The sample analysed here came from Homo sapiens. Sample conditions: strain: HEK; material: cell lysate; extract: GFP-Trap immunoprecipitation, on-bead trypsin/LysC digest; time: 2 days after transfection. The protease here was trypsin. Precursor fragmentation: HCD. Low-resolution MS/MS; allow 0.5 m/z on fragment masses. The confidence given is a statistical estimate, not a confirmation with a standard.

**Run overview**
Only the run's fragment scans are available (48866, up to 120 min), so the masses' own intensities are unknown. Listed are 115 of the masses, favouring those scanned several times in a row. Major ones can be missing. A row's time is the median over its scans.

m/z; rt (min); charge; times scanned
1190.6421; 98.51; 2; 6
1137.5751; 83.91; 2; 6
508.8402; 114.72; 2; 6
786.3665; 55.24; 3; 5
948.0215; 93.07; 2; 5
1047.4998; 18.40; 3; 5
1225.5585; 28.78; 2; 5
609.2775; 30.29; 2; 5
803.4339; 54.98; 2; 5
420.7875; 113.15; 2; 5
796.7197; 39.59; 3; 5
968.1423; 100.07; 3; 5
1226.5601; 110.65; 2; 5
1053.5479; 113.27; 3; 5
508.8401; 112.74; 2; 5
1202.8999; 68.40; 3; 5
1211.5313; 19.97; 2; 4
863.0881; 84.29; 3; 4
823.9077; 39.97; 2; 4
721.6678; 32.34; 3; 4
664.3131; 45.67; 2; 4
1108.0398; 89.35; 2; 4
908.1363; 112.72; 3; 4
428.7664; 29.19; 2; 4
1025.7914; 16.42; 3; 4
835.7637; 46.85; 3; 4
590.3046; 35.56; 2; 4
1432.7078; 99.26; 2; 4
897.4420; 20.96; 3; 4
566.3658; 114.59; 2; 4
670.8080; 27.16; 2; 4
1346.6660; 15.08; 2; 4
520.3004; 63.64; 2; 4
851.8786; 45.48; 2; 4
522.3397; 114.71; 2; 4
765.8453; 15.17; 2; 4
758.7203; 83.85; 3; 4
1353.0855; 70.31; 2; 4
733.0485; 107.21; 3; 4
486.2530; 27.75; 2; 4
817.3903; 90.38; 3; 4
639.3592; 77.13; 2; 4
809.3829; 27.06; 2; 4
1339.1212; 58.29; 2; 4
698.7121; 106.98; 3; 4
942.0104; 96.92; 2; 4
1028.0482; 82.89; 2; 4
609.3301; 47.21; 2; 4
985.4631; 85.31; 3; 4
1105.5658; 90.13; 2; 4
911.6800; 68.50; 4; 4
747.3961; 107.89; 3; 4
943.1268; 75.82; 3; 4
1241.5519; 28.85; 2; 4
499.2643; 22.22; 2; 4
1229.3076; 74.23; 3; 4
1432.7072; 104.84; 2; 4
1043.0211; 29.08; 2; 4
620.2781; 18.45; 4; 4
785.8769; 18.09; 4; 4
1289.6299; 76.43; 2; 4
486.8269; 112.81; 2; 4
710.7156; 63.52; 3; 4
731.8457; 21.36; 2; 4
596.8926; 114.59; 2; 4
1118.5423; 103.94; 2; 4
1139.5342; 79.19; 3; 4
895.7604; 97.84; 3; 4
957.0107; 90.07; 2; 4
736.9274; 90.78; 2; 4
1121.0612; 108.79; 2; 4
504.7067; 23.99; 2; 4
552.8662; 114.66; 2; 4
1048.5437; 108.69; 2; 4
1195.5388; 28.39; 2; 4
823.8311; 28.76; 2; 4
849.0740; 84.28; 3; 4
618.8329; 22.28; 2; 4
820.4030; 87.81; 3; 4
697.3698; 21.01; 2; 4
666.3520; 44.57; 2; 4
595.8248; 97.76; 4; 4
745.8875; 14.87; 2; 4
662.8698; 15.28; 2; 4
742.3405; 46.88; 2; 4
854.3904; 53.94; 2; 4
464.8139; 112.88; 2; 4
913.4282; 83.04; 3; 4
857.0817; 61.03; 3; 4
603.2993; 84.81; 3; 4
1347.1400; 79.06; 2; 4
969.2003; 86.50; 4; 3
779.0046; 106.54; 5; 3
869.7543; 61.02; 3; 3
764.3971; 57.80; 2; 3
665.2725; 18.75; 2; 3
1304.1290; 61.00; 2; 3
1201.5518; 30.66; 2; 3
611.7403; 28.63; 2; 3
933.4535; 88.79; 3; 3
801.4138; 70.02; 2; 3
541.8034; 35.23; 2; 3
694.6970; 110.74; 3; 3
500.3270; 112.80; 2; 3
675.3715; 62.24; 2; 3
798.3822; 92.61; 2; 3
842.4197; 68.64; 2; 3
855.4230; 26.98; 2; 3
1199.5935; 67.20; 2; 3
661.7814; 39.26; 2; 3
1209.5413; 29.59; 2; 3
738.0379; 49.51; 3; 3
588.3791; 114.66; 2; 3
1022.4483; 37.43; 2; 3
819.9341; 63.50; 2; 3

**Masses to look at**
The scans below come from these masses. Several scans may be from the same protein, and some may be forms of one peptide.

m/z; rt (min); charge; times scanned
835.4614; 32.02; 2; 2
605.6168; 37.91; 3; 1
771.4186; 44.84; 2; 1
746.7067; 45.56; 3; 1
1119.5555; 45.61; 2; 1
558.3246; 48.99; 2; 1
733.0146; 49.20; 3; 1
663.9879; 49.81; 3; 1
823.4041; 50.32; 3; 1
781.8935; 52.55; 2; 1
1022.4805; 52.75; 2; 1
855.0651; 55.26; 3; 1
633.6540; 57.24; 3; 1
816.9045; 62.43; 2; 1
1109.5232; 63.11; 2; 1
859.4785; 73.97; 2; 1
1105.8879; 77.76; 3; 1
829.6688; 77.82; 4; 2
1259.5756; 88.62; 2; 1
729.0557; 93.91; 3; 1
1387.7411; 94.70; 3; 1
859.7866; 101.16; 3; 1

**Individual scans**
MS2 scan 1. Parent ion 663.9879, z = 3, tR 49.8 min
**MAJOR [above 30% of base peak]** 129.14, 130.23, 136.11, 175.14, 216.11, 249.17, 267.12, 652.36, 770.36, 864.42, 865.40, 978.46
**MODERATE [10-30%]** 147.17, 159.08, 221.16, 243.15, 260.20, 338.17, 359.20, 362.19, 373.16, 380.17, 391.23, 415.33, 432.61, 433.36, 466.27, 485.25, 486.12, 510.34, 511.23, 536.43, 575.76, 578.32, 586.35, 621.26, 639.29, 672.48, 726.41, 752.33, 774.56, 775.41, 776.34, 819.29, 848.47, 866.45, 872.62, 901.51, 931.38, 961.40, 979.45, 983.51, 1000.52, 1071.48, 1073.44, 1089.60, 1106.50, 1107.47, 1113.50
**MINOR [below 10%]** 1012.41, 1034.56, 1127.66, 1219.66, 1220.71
Interpreted peaks: y1 +R = 175.14, y2 +Y = 338.17, y3 +K = 466.27, y4 +W = 652.36, y6 +PD = 864.42, y7 +N = 978.46, y8 +Q = 1106.50, y9 +L = 1219.66, b2 +EH = 267.12, b3 +I = 380.17, b4 +M = 511.23, b5 +Q = 639.29, b6 +M = 770.36, y7-NH3 = 961.40, b2-H2O = 249.17, b3-H2O = 362.19, b5-H2O = 621.26, b6-H2O = 752.33, imm. Y = 136.11, imm. W = 159.08, y7 iso1 = 979.45, y8 iso1 = 1107.47
Proposed sequence: EHIMQMLQNPDWKYR as its M+1 isotope
Reliability: confident

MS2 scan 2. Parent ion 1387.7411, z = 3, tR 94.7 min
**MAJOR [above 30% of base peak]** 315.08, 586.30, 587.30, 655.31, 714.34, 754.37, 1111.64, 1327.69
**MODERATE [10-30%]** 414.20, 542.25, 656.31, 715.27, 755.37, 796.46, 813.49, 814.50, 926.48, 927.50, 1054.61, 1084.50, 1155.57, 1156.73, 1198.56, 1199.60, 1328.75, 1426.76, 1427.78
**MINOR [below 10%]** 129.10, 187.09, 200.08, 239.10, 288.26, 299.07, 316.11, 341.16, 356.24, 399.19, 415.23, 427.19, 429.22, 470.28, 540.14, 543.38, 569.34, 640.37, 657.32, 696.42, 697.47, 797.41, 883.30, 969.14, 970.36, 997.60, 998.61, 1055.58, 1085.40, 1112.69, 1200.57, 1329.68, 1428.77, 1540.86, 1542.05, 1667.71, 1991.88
Interpreted peaks: y2 +LR = 288.26, b3++ +AAN = 129.10, b14 = 1426.76, b28+++ = 969.14, b31++ +QWD = 1667.71, y6-H2O = 697.47, y8-NH3 = 926.48, b3-H2O = 239.10, a12 = 1156.73, y12++ or b14++ = 714.34, y8-NH3 iso1 = 927.50
Proposed sequence: AANNIASLLTKSQ[+0.9840]IKEGKPSWGLPIDAVQWDICNLPLR
Reliability: doubtful
Close rivals: AANN[+0.9840]IASLLTKSQIKEGKPSWGLPIDAVQWDICNLPLR - doubtful
The peaks do not settle the modification site.

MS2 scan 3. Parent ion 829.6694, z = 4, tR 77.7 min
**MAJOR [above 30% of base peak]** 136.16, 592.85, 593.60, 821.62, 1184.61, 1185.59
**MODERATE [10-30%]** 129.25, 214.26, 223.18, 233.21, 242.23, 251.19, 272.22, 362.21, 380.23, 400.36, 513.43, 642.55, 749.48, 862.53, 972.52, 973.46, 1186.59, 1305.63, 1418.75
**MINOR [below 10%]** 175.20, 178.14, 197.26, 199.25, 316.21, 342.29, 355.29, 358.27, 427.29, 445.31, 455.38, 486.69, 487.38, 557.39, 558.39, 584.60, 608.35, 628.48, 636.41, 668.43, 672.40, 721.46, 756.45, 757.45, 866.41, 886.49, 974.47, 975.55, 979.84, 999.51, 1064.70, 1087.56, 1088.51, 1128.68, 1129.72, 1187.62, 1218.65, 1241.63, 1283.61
Interpreted peaks: y1 +R = 175.20, y2 +P = 272.22, y3 +K = 400.36, y4 +I = 513.43, y5 +D = 628.48, y6 +Q = 756.45, y8 +SE = 972.52, y9 +D = 1087.56, y10 +P = 1184.61, y10++ = 592.85, y11 +V = 1283.61, y11++ = 642.55, y19++ = 1064.70, y20++ +K = 1128.68, y22++ +LL = 1241.63, b2 +YS = 251.19, b3 +E = 380.23, b5 +ID = 608.35, b6 +I = 721.46, b2-H2O = 233.21, b3-H2O = 362.21, a2 = 223.18, imm. Y = 136.16, y9 iso1 = 1088.51, y10 iso1 = 1185.59
Proposed sequence: YSEIDIILLKGDVEEDEAVPDSEQDIKPR
Reliability: confident

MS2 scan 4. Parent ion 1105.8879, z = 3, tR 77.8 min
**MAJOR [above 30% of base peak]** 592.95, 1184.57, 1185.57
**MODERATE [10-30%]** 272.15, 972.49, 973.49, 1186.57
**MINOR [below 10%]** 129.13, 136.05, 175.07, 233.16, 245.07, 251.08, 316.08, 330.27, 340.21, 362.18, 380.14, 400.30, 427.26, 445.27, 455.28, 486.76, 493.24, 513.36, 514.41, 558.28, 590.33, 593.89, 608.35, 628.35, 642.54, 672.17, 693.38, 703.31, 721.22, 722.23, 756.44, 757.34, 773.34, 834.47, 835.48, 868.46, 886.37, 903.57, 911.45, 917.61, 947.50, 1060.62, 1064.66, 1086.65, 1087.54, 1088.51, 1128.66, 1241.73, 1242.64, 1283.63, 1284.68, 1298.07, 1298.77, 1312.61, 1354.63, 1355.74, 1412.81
The same neutral mass as scan 3, in a different charge state and at about the same time. Recurring here: that scan's y8, y9, y10, y10++, y11, y19++, y20++ and y22++.
Interpreted peaks: y1 +R = 175.07, y2 +P = 272.15, y3 +K = 400.30, y4 +I = 513.36, y5 +D = 628.35, y6 +Q = 756.44, y8 +SE = 972.49, y8++ = 486.76, y9 +D = 1087.54, y10 +P = 1184.57, y10++ = 592.95, y11 +V = 1283.63, y12 +A = 1354.63, y19++ = 1064.66, y20++ +K = 1128.66, y22++ +LL = 1241.73, y23++ +I = 1298.07, b2 +YS = 251.08, b3 +E = 380.14, b4 +I = 493.24, b5 +D = 608.35, b6 +I = 721.22, b7 +I = 834.47, b8 +L = 947.50, b9 +L = 1060.62, y7-NH3 = 868.46, b2-H2O = 233.16, b3-H2O = 362.18, b5-H2O = 590.33, b6-H2O = 703.31, y4 iso1 = 514.41, b6 iso1 = 722.23, y9 iso1 = 1088.51, y10 iso1 = 1185.57, y11 iso1 = 1284.68, y12 iso1 = 1355.74
Proposed sequence: YSEIDIILLKGDVEEDEAVPDSEQDIKPR
Reliability: confident

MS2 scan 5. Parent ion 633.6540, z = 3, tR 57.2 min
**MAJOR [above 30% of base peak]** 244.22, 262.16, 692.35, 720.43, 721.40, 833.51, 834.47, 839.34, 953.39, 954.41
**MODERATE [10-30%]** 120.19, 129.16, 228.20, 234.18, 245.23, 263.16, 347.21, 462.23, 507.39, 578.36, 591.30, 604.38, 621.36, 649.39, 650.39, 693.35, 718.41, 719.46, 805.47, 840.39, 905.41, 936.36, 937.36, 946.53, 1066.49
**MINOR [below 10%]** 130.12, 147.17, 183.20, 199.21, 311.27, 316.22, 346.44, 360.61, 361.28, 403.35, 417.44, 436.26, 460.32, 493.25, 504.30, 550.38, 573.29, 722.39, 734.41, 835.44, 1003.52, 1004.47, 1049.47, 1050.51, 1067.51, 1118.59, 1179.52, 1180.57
Interpreted peaks: y1 +K = 147.17, y2 +P = 244.22, y3 +C = 347.21, y4 +D = 462.23, y5 +E = 591.30, y6 +T = 692.35, y7 +F = 839.34, y8 +N = 953.39, y9 +I = 1066.49, y10 +L = 1179.52, b2 +VQ = 228.20, b4 +AH = 436.26, b5 +A = 507.39, b6 +A = 578.36, b7 +A = 649.39, b8 +A = 720.43, b8++ = 360.61, b9 +L = 833.51, b9++ = 417.44, b10 +I = 946.53, b12++ +NF = 604.38, b14++ +TE = 719.46, y1-H2O = 129.16, y5-H2O = 573.29, y8-NH3 = 936.36, y9-NH3 = 1049.47, a6 = 550.38, a7 = 621.36, imm. F = 120.19, b7 iso1 = 650.39, y6 iso1 = 693.35, b8 iso1 = 721.40, b9 iso1 = 834.47, y7 iso1 = 840.39, y8-NH3 iso1 = 937.36, y8 iso1 = 954.41, y9-NH3 iso1 = 1050.51, y9 iso1 = 1067.51
Proposed sequence: VQAHAAAALINFTEDCPK
Reliability: fairly confident

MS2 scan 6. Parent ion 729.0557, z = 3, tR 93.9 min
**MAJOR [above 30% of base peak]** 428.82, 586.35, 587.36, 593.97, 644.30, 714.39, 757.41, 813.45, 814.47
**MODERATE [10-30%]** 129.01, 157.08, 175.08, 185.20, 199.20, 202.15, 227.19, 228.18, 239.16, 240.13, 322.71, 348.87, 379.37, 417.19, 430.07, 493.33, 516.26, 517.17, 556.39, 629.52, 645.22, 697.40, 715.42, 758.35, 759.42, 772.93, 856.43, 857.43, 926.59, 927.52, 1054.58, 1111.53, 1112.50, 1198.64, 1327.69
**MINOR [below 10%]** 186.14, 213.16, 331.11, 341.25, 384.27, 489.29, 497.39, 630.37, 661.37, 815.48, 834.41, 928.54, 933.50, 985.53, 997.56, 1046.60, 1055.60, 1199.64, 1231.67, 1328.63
Interpreted peaks: y1 +R = 175.08, y6 = 757.41, y6++ = 379.37, y7 +V = 856.43, y7++ = 428.82, y8 +E = 985.53, y8++ = 493.33, y1-H2O = 157.08, y3-NH3 = 384.27, b10-H2O = 1054.58, y6 iso1 = 758.35, b10-H2O iso1 = 1055.60
Proposed sequence: EVCKVVSDVLKEVEVQEPR
Reliability: tentative

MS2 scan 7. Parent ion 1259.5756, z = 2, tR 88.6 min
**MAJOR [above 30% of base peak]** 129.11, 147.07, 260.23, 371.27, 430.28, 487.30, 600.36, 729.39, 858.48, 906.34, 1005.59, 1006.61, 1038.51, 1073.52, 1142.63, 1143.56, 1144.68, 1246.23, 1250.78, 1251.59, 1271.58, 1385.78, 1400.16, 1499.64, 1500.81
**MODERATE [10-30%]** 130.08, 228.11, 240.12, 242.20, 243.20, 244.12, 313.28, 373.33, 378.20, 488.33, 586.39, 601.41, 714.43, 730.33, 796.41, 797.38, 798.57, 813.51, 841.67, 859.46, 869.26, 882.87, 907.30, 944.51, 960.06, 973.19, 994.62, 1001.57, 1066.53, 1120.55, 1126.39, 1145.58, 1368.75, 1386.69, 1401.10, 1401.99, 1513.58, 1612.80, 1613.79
Interpreted peaks: y1 +K = 147.07, y2 +L = 260.23, y3 +I = 373.33, y4 +G = 430.28, y5 +G = 487.30, y6 +L = 600.36, y7 +E = 729.39, y8 +E = 858.48, y9 +F = 1005.59, y10 +H = 1142.63, y11 +E = 1271.58, y12 +N = 1385.78, y13 +N = 1499.64, y14 +L = 1612.80, y17++ +DGC = 944.51, y18++ +G = 973.19, b9 = 906.34, b14 = 1513.58, b17++ +FEE = 960.06, b20++ +LGG = 1073.52, y1-H2O = 129.11, y2-H2O = 242.20, y12-NH3 = 1368.75, parent-H2O++ = 1250.78, y5 iso1 = 488.33, y6 iso1 = 601.41, y7 iso1 = 730.33, y8 iso1 = 859.46, b9 iso1 = 907.30, y9 iso1 = 1006.61, y10 iso1 = 1143.56, y12 iso1 = 1386.69, y13 iso1 = 1500.81, y14 iso1 = 1613.79
Proposed sequence: CIE[-18.0106]VM[+15.9949]GDGCLNNEHFEELGGILK
Reliability: doubtful
Close rivals: CIEVM[+15.9949]GD[-18.0106]GCLNNEHFEELGGILK - doubtful
The peaks do not settle the modification site.

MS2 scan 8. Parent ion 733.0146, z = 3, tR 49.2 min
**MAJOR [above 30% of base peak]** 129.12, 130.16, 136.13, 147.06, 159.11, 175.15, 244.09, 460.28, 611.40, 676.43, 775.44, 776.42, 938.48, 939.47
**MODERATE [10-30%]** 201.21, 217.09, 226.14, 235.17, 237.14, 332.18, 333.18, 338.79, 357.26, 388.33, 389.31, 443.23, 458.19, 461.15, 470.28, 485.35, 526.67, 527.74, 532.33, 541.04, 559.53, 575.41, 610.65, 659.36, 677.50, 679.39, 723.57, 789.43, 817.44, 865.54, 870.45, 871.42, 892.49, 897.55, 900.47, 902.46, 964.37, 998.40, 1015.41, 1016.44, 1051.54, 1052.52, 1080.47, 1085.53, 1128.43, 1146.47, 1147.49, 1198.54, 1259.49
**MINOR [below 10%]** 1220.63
Interpreted peaks: y1 +K = 147.06, y3 +GQ = 332.18, y4 +K = 460.28, y5 +D = 575.41, y6 +T = 676.43, y6++ = 338.79, y7 +V = 775.44, y7++ = 388.33, y8 +Y = 938.48, y9 +I = 1051.54, b7++ = 458.19, b8 +T = 1015.41, b9 +M = 1146.47, b10 +I = 1259.49, y1-H2O = 129.12, y4-NH3 = 443.23, y6-NH3 = 659.36, b8-NH3 = 998.40, b9-H2O = 1128.43, imm. Y = 136.13, y6 iso1 = 677.50, y7 iso1 = 776.42, y8 iso1 = 939.47, b8 iso1 = 1016.44
Proposed sequence: MDKYNFDTMIYVTDKGQK
Reliability: confident

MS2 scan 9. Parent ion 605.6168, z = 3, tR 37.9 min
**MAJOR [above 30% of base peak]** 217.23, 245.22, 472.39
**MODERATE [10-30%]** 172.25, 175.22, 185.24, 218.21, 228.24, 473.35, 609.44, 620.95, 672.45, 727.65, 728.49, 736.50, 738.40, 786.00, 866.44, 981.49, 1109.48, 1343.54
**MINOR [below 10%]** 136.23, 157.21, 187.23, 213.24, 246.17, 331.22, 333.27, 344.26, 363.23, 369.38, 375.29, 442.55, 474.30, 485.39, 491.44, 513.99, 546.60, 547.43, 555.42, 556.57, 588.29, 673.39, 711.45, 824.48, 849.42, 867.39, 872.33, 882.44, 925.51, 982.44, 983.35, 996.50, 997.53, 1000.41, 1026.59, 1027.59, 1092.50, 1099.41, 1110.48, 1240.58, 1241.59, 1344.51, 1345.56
Interpreted peaks: y1 +R = 175.22, y3 +SI = 375.29, y4 +P = 472.39, y5 +H = 609.44, y6 +E = 738.40, y7 +Q = 866.44, y8 +D = 981.49, y9 +Q = 1109.48, y9++ = 555.42, y10 +M = 1240.58, y10++ = 620.95, y12++ +QC = 736.50, y13++ +V = 786.00, b2 +ML = 245.22, b3 +V = 344.26, y1-H2O = 157.21, y7-NH3 = 849.42, y9-NH3 = 1092.50, a2 = 217.23, y8++ or y12+++ = 491.44, b11++ or y11++ = 672.45, b11 or y11 = 1343.54, y4 iso1 = 473.35, y7 iso1 = 867.39, y8 iso1 = 982.44, y9 iso1 = 1110.48, y10 iso1 = 1241.59
Proposed sequence: MLVQCMQDQEHPSIR
Reliability: fairly confident

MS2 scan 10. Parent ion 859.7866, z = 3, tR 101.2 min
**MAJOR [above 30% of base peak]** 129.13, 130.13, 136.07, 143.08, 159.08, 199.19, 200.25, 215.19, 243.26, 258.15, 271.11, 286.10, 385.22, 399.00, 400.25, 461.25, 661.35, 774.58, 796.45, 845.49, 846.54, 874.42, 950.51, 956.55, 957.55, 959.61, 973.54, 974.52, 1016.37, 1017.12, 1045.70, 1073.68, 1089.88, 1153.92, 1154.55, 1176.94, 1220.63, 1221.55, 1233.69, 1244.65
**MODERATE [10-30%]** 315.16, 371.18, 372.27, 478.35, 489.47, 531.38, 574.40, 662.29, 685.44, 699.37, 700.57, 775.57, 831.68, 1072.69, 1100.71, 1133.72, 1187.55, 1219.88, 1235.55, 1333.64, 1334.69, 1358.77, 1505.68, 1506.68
Interpreted peaks: y3 +WQK = 461.25, y4 +L = 574.40, y5 +S = 661.35, y6 +L = 774.58, y7 +A = 845.49, y8 +Q = 973.54, y9 +V = 1072.69, y10 +D = 1187.55, y11 +G = 1244.65, y17++ = 1016.37, y18++ +F = 1089.88, y19++ +E = 1154.55, b2 +AA = 143.08, b3 +Q = 271.11, b4 +E = 400.25, b10 = 1220.63, b11 +L = 1333.64, b13 +GD = 1505.68, y1-H2O = 129.13, a3 = 243.26, imm. W = 159.08, y5 iso1 = 662.29, y6 iso1 = 775.57, y7 iso1 = 846.54, y8 iso1 = 974.52, b10 iso1 = 1221.55, b11 iso1 = 1334.69, b13 iso1 = 1506.68
Proposed sequence: AAQEFFQRLELGDVQALSLWQK
Reliability: confident

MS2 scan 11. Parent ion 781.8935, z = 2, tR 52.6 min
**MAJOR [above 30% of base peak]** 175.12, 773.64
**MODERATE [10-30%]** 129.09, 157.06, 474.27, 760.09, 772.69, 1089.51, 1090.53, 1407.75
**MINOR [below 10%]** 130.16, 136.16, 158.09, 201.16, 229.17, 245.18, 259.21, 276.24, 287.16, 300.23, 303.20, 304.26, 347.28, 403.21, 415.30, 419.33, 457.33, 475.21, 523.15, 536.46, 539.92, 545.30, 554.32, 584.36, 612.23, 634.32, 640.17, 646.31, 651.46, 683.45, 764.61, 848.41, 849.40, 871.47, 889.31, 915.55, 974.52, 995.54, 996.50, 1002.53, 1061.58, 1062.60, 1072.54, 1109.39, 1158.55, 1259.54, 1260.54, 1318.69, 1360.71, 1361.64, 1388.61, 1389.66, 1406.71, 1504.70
Interpreted peaks: y1 +R = 175.12, y4 +PMA = 474.27, y8 = 848.41, y9 +F = 995.54, y11 +TY = 1259.54, y12 +F = 1406.71, b7 = 889.31, b8 +L = 1002.53, b9 +S = 1089.51, y1-H2O = 157.06, y2-NH3 = 229.17, y4-NH3 = 457.33, y12-NH3 = 1389.66, b2-NH3 = 287.16, b7-H2O = 871.47, b9-NH3 = 1072.54, a1 = 129.09, a2 = 276.24, a8 = 974.52, a9 = 1061.58, a12 = 1360.71, parent-H2O++ = 772.69, imm. Y = 136.16, y4 iso1 = 475.21, y8 iso1 = 849.40, y9 iso1 = 996.50, b9 iso1 = 1090.53, y11 iso1 = 1260.54
Proposed sequence: RFTYFSSLSPMAR
Reliability: confident

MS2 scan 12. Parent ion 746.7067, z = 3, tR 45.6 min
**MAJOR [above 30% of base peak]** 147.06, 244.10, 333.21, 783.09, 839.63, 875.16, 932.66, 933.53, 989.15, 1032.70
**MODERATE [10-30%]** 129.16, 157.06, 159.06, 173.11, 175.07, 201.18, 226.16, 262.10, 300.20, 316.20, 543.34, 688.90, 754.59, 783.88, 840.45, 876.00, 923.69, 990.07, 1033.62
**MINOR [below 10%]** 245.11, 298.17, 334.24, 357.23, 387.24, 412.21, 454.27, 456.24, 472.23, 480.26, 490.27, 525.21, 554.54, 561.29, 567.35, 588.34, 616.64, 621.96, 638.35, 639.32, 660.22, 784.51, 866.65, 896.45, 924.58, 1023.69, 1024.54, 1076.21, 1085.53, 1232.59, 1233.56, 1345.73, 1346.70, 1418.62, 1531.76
Interpreted peaks: y1 +K = 147.06, y2 +W = 333.21, y3 +F = 480.26, y4 +S = 567.35, y5 +A = 638.35, y7 +EE = 896.45, y12++ = 754.59, y13++ +G = 783.09, y14++ +L = 839.63, y15++ +A = 875.16, y16++ +D = 932.66, y17++ +L = 989.15, y18++ +S = 1032.70, y18+++ = 688.90, y19++ +S = 1076.21, b2 +SS = 175.07, b3 +S = 262.10, b5 +LD = 490.27, b6 +A = 561.29, b11 = 1085.53, y1-H2O = 129.16, y2-NH3 = 316.20, y16-H2O++ = 923.69, y18-H2O++ = 1023.69, b2-H2O = 157.06, b3-H2O = 244.10, b4-H2O = 357.23, b5-H2O = 472.23, b10-H2O++ = 456.24, b11++ or b6-H2O = 543.34, imm. W = 159.06, y5 iso1 = 639.32
Proposed sequence: SSSLDALGPTRKEEEASFWK
Reliability: confident

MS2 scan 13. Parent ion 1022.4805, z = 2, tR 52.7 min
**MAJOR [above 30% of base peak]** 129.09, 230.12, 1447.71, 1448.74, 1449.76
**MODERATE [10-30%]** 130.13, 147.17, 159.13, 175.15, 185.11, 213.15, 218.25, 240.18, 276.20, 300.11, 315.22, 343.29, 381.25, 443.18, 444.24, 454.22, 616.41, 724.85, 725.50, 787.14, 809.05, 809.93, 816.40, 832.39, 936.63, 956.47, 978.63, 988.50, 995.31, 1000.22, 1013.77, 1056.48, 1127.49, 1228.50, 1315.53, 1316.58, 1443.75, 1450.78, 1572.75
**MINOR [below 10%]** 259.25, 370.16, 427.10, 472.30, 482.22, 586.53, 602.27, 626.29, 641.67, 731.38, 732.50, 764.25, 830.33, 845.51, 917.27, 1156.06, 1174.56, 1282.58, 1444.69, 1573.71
Interpreted peaks: no assignments
Proposed sequence: unassigned

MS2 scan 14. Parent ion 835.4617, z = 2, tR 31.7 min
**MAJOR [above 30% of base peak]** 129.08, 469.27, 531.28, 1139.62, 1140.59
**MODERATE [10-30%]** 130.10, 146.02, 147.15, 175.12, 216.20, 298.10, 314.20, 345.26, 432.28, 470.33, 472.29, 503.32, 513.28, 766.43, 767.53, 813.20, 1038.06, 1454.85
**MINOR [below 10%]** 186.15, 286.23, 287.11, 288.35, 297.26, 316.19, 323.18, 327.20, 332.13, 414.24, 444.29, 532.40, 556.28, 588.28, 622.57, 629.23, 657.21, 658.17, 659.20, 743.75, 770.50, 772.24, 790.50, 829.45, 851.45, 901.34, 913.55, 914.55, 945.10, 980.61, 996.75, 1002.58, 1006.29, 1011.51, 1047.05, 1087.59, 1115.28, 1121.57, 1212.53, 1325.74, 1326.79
Interpreted peaks: y4 = 469.27, y5 +S = 556.28, y7 +PL = 766.43, y8 +F = 913.55, y10 +PE = 1139.62, y12 +SV = 1325.74, y13 +E = 1454.85, b2 +SK = 216.20, b3 +E = 345.26, b4 +S = 432.28, b5 +V = 531.28, y1-H2O = 129.08, y10-H2O = 1121.57, b3-H2O = 327.20, b4-H2O = 414.24, b5-H2O = 513.28, a5 = 503.32, y4 iso1 = 470.33, b5 iso1 = 532.40, y10 iso1 = 1140.59, y12 iso1 = 1326.79
Proposed sequence: SKESVPEFPLSPPKK
Reliability: confident

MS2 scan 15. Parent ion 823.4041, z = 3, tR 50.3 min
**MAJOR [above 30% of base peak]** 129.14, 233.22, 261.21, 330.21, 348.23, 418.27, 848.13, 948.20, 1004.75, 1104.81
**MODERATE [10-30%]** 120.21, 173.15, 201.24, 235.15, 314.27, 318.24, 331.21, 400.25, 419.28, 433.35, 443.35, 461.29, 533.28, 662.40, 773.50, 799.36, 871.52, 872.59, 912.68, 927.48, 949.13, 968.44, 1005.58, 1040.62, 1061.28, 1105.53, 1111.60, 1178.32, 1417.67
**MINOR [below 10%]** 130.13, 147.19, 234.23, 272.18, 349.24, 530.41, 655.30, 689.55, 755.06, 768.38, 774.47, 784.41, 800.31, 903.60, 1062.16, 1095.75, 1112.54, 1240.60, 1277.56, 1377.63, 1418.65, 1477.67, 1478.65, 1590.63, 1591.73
Interpreted peaks: y1 +K = 147.19, y4 +PCA = 418.27, y5 +D = 533.28, y6 +E = 662.40, y7 +H = 799.36, y8 +K = 927.48, y9 +I = 1040.62, y10 +A = 1111.60, y11 +E = 1240.60, y12 +H = 1377.63, y12++ = 689.55, y13++ +M = 755.06, y15++ +GE = 848.13, y16++ +E = 912.68, y17++ +A = 948.20, y18++ +I = 1004.75, y19++ +I = 1061.28, y20++ +S = 1104.81, y21++ +F = 1178.32, b2 +IF = 261.21, b3 +S = 348.23, b4 +I = 461.29, b17++ = 968.44, y1-H2O = 129.14, y16-H2O++ = 903.60, y20-H2O++ = 1095.75, b3-H2O = 330.21, b4-H2O = 443.35, a2 = 233.22, a4 = 433.35, y4-H2O or y7++ = 400.25, imm. F = 120.21, y4 iso1 = 419.28, y7 iso1 = 800.31, y10 iso1 = 1112.54
Proposed sequence: IFSIIAEGEMHEAIKHEDPCAK
Reliability: fairly confident

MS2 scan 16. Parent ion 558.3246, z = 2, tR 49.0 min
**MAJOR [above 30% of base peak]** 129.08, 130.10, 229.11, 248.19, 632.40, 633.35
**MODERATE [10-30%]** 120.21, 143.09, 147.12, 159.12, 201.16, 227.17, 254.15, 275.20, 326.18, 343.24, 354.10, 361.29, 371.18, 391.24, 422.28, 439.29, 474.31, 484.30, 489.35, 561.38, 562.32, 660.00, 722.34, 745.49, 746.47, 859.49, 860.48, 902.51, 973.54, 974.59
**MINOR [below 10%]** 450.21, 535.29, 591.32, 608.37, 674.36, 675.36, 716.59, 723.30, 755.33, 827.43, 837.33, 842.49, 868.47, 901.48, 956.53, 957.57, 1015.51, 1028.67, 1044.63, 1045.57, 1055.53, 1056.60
Interpreted peaks: y1 +K = 147.12, y2 +T = 248.19, y3 +L = 361.29, y4 +L = 474.31, y5 +S = 561.38, y6 +A = 632.40, y7 +I = 745.49, y8 +N = 859.49, y9 +N = 973.54, y10 +A = 1044.63, b2 +AA = 143.09, b4 +NN = 371.18, b5 +I = 484.30, b8 +ASL = 755.33, b9 +L = 868.47, y1-H2O = 129.08, y8-NH3 = 842.49, y9-NH3 = 956.53, b4-NH3 = 354.10, a3 = 229.11, y3-H2O or a4 = 343.24, y5 iso1 = 562.32, y6 iso1 = 633.35, y7 iso1 = 746.47, y9-NH3 iso1 = 957.57, y9 iso1 = 974.59
Proposed sequence: AANNIASLLTK
Reliability: confident

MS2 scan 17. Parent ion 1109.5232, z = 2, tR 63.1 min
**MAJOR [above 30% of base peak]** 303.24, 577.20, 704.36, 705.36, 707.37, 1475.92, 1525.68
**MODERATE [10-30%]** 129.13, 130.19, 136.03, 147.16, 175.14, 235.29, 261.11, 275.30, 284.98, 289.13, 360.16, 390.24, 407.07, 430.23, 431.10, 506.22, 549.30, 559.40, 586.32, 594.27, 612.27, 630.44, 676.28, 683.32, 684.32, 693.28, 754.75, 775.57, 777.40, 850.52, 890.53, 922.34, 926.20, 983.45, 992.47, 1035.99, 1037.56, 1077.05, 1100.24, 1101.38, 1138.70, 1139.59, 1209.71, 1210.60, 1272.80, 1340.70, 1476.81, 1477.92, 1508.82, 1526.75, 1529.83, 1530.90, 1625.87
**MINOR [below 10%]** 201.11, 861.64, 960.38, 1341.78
Interpreted peaks: y1 +K = 147.16, y2 +K = 275.30, y6 = 704.36, y7 +A = 775.57, y8 +F = 922.34, y9 +D = 1037.56, y10 +T = 1138.70, y11 +A = 1209.71, y12 +M = 1340.70, y14 +GQ = 1525.68, b2 +YA = 235.29, b6 = 594.27, b7 +V = 693.28, y1-H2O = 129.13, y14-NH3 = 1508.82, b5-NH3 = 506.22, b6-NH3 = 577.20, b7-NH3 = 676.28, a9 = 850.52, b10-NH3 or y19++ = 992.47, y6 iso1 = 705.36, y11 iso1 = 1210.60, y12 iso1 = 1341.78, y14 iso1 = 1526.75
Proposed sequence: YAACNAVGQMATDFAPGFQKK
Reliability: fairly confident

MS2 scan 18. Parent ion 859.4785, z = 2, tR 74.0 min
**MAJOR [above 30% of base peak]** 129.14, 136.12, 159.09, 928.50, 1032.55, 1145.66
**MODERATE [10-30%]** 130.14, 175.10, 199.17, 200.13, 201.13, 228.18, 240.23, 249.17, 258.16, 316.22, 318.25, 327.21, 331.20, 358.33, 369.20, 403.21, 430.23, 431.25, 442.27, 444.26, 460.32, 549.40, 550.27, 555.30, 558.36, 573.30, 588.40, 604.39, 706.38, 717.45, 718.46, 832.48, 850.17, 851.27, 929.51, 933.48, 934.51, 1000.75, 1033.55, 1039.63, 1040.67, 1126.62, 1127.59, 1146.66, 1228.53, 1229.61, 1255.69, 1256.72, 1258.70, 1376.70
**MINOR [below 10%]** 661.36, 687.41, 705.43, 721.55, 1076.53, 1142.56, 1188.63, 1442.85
Interpreted peaks: y1 +R = 175.10, y5 = 604.39, y6 +L = 717.45, y7 +D = 832.48, y8 +T = 933.48, y9 +V = 1032.55, y10 +I = 1145.66, y11 +I = 1258.70, y12++ +D = 687.41, b2 +TG = 159.09, b5 +SVD = 460.32, b6 +I = 573.30, b3-H2O = 228.18, b4-H2O = 327.21, b5-H2O = 442.27, b6-H2O = 555.30, y6 iso1 = 718.46, y8 iso1 = 934.51, y9 iso1 = 1033.55, y10 iso1 = 1146.66
Proposed sequence: TGSVDIIVTDLPFGKR
Reliability: confident

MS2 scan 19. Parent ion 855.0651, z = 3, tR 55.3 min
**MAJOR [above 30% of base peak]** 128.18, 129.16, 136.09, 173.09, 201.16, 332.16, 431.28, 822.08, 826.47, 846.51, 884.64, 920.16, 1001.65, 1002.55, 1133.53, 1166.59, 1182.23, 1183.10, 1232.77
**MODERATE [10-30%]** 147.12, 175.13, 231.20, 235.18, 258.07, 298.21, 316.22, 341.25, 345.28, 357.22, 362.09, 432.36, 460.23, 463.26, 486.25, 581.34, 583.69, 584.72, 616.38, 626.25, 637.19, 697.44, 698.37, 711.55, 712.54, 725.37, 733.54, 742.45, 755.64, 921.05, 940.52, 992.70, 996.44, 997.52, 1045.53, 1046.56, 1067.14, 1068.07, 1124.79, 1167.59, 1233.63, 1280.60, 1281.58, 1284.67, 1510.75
Interpreted peaks: y1 +K = 147.12, y3 +PI = 357.22, y4 +C = 460.23, y5 +R = 616.38, y7 +PL = 826.47, y8 +N = 940.52, y10 +PE = 1166.59, y11 +N = 1280.60, y13 +TE = 1510.75, y15++ +EQ = 884.64, y16++ +A = 920.16, y17++ +Y = 1001.65, y18++ +M = 1067.14, y19++ +D = 1124.79, y20++ +D = 1182.23, y21++ +T = 1232.77, y21+++ = 822.08, b2 +VT = 201.16, b3 +D = 316.22, b4 +D = 431.28, b6 +MY = 725.37, b8++ +AE = 463.26, y1-H2O = 129.16, y17-H2O++ = 992.70, b3-H2O = 298.21, a2 = 173.09, imm. Y = 136.09, b4 iso1 = 432.36, y10 iso1 = 1167.59, y11 iso1 = 1281.58
Proposed sequence: VTDDMYAEQTENPENPLRCPIK
Reliability: fairly confident

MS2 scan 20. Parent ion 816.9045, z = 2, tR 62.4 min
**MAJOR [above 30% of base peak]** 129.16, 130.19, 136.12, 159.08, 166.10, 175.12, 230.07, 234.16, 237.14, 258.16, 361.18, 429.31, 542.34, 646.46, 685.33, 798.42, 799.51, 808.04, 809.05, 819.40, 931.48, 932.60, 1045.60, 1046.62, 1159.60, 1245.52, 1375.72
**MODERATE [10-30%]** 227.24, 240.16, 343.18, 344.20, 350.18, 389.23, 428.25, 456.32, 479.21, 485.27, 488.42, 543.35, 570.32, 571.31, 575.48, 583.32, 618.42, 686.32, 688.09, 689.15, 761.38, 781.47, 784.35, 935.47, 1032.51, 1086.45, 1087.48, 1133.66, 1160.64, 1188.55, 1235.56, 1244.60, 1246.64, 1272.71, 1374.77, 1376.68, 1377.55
Interpreted peaks: y1 +R = 175.12, y4 +SLI = 488.42, y5 +S = 575.48, y6 +A = 646.46, y7 +D = 761.38, y9 +IG = 931.48, y10 +N = 1045.60, y11 +N = 1159.60, y12 +L = 1272.71, y13 +C = 1375.72, b2 +QE = 258.16, b3 +C = 361.18, b2-H2O = 240.16, b3-H2O = 343.18, b4-H2O = 456.32, b5-H2O = 570.32, b6-NH3 = 685.33, b7-NH3 = 798.42, a2 = 230.07, b5-NH3 or y11-H2O++ = 571.31, parent-H2O++ = 808.04, b6-NH3 iso1 = 686.32, y9 iso1 = 932.60, y10 iso1 = 1046.62, y11 iso1 = 1160.64, y13 iso1 = 1376.68
Proposed sequence: QECLNNIGDASSLIR
Reliability: fairly confident

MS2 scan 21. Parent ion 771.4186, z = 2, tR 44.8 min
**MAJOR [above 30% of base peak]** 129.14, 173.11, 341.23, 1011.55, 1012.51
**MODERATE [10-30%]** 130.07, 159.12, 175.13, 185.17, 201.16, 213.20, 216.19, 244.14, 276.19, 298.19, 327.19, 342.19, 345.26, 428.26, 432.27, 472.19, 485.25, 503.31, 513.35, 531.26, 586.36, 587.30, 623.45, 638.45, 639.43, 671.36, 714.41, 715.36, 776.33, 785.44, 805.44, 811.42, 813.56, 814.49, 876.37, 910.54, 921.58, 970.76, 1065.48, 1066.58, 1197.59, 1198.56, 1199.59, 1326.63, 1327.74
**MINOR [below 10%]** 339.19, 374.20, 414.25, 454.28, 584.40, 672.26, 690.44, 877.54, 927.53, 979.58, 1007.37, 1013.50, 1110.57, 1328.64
Relative to scan 14, this peptide measures about 128.09 Da lighter. Recurring here: that scan's b2, b3, b4 and b5. Shifted by that mass: that scan's y4 to 341.23 (y3 here), y5 to 428.26 (y4 here), y7 to 638.45 (y6 here), y8 to 785.44 (y7 here), y10 to 1011.55 (y9 here).
Interpreted peaks: y2 +PK = 244.14, y3 +P = 341.23, y4 +S = 428.26, y6 +PL = 638.45, y7 +F = 785.44, y9 +PE = 1011.55, y10 +V = 1110.57, y11 +S = 1197.59, y12 +E = 1326.63, b2 +SK = 216.19, b3 +E = 345.26, b4 +S = 432.27, b5 +V = 531.26, y1-H2O = 129.14, b3-H2O = 327.19, b4-H2O = 414.25, b5-H2O = 513.35, a5 = 503.31, y9 iso1 = 1012.51
Proposed sequence: SKESVPEFPLSPPK
Reliability: fairly confident

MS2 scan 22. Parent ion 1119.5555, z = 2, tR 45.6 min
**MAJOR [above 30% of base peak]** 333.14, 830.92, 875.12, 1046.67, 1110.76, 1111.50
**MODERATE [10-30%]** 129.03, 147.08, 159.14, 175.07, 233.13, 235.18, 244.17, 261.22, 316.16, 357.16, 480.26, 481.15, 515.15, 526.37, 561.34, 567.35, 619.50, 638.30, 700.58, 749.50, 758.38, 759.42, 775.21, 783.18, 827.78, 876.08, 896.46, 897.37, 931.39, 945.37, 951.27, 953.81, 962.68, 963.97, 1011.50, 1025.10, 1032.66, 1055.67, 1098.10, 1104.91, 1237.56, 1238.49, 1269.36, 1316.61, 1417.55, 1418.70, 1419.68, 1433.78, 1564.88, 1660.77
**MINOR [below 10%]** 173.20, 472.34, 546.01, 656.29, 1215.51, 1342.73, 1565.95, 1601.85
Same neutral mass as scan 12, at another charge and at about the same time. The peaks in common include that scan's b6, y2, y3, y4, y5, y7, y15++ and y18++.
Interpreted peaks: y2 +WK = 333.14, y3 +F = 480.26, y4 +S = 567.35, y5 +A = 638.30, y7 +EE = 896.46, y13 = 1564.88, y15++ +AL = 875.12, y18++ +SLD = 1032.66, b2 +SS = 175.07, b6 = 561.34, b13 = 1342.73, b19++ = 1046.67, y1-H2O = 129.03, y2-NH3 = 316.16, y14-NH3 = 1660.77, y14-H2O++ = 830.92, b3-H2O = 244.17, b4-H2O = 357.16, b5-H2O = 472.34, b7-H2O = 656.29, y1 or a2 = 147.08, parent-H2O++ = 1110.76, parent-NH3++ = 1111.50, imm. W = 159.14, y13 iso1 = 1565.95
Proposed sequence: SSSLDALGPTRKEEEASFWK
Reliability: confident

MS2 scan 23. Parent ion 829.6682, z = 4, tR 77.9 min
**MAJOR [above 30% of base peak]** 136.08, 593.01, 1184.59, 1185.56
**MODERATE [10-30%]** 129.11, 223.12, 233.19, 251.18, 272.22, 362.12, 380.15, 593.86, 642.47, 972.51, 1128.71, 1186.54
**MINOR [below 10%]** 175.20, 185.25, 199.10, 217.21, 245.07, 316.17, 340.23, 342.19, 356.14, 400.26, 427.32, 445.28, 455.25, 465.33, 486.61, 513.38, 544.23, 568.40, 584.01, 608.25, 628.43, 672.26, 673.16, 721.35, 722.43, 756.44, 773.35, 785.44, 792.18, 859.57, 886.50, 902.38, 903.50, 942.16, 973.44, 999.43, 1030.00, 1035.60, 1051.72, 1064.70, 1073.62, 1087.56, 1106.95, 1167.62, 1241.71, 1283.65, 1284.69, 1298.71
Same neutral mass as scan 4, in a different charge state and at about the same time. Shared peaks include that scan's y8, y9, y10, y10++, y11, y19++, y20++ and y22++.
Interpreted peaks: y1 +R = 175.20, y2 +P = 272.22, y3 +K = 400.26, y4 +I = 513.38, y5 +D = 628.43, y6 +Q = 756.44, y8 +SE = 972.51, y9 +D = 1087.56, y10 +P = 1184.59, y10++ = 593.01, y11 +V = 1283.65, y11++ = 642.47, y19++ = 1064.70, y20++ +K = 1128.71, y22++ +LL = 1241.71, b2 +YS = 251.18, b3 +E = 380.15, b5 +ID = 608.25, b6 +I = 721.35, b15++ = 859.57, y10-NH3 = 1167.62, b2-H2O = 233.19, b3-H2O = 362.12, a2 = 223.12, imm. Y = 136.08, b6 iso1 = 722.43, y10 iso1 = 1185.56, y11 iso1 = 1284.69
Proposed sequence: YSEIDIILLKGDVEEDEAVPDSEQDIKPR
Reliability: confident

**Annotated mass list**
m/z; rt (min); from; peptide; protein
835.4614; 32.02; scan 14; SKESVPEFPLSPPKK; STMN1
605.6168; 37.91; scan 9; MLVQCMQDQEHPSIR; IPO5
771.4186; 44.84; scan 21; SKESVPEFPLSPPK; STMN1
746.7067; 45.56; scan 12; SSSLDALGPTRKEEEASFWK; C1orf198
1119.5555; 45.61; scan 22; SSSLDALGPTRKEEEASFWK; C1orf198
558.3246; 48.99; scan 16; AANNIASLLTK; THUMPD3
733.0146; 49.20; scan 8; MDKYNFDTMIYVTDKGQK; RARS2
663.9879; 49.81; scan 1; EHIMQMLQNPDWKYR as its M+1 isotope; IPO5
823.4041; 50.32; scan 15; IFSIIAEGEMHEAIKHEDPCAK; IPO5
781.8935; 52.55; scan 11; RFTYFSSLSPMAR; C1orf198
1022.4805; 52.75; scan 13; unassigned; -
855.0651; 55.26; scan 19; VTDDMYAEQTENPENPLRCPIK; QRICH1
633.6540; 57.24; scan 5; VQAHAAAALINFTEDCPK; IPO5
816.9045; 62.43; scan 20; QECLNNIGDASSLIR; TNPO2
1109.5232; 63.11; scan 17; YAACNAVGQMATDFAPGFQKK; IPO5
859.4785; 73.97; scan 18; TGSVDIIVTDLPFGKR; THUMPD3
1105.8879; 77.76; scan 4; YSEIDIILLKGDVEEDEAVPDSEQDIKPR; TNPO2
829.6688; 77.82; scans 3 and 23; YSEIDIILLKGDVEEDEAVPDSEQDIKPR; TNPO2
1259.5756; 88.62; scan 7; CIE[-18.0106]VM[+15.9949]GDGCLNNEHFEELGGILK (only a guess); IPO5, if the peptide is right
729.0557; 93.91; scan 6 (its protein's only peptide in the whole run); EVCKVVSDVLKEVEVQEPR (uncertain); MAB21L1 (or a close relative), if the peptide is right (rests on one peptide)
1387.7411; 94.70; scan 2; AANNIASLLTKSQ[+0.9840]IKEGKPSWGLPIDAVQWDICNLPLR (only a guess); THUMPD3, if the peptide is right
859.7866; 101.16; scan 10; AAQEFFQRLELGDVQALSLWQK; RARS2

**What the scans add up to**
- Scans 1, 5, 9, 15 and 17: 5 peptides of Importin-5 (IPO5, O00410). These scans cover residues 176-190, 361-375, 417-437, 458-475 and 1038-1059 of its 1097 residues. Scan 7 may belong here too.
- Scans 3, 4, 20 and 23: 2 peptides of Transportin-2 (TNPO2, O14787). These scans cover residues 91-105 and 308-336 of its 897 residues.
- Scans 8 and 10: 2 peptides of Probable arginine--tRNA ligase, mitochondrial (RARS2, Q5T160). These scans cover residues 222-243 and 334-351 of its 578 residues.
- Scans 11, 12 and 22: 2 peptides of Uncharacterized protein C1orf198 (C1orf198, Q9H425). These scans cover residues 29-41 and 173-192 of its 327 residues.
- Scans 14 and 21: 2 peptides of Stathmin (STMN1, P16949). These scans cover residues 28-42 of its 149 residues.
- Scans 16 and 18: 2 peptides of tRNA (guanine(6)-N(2))-methyltransferase THUMP3 (THUMPD3, Q9BV44). These scans cover residues 359-369 and 397-412 of its 507 residues. Scan 2 may belong here too.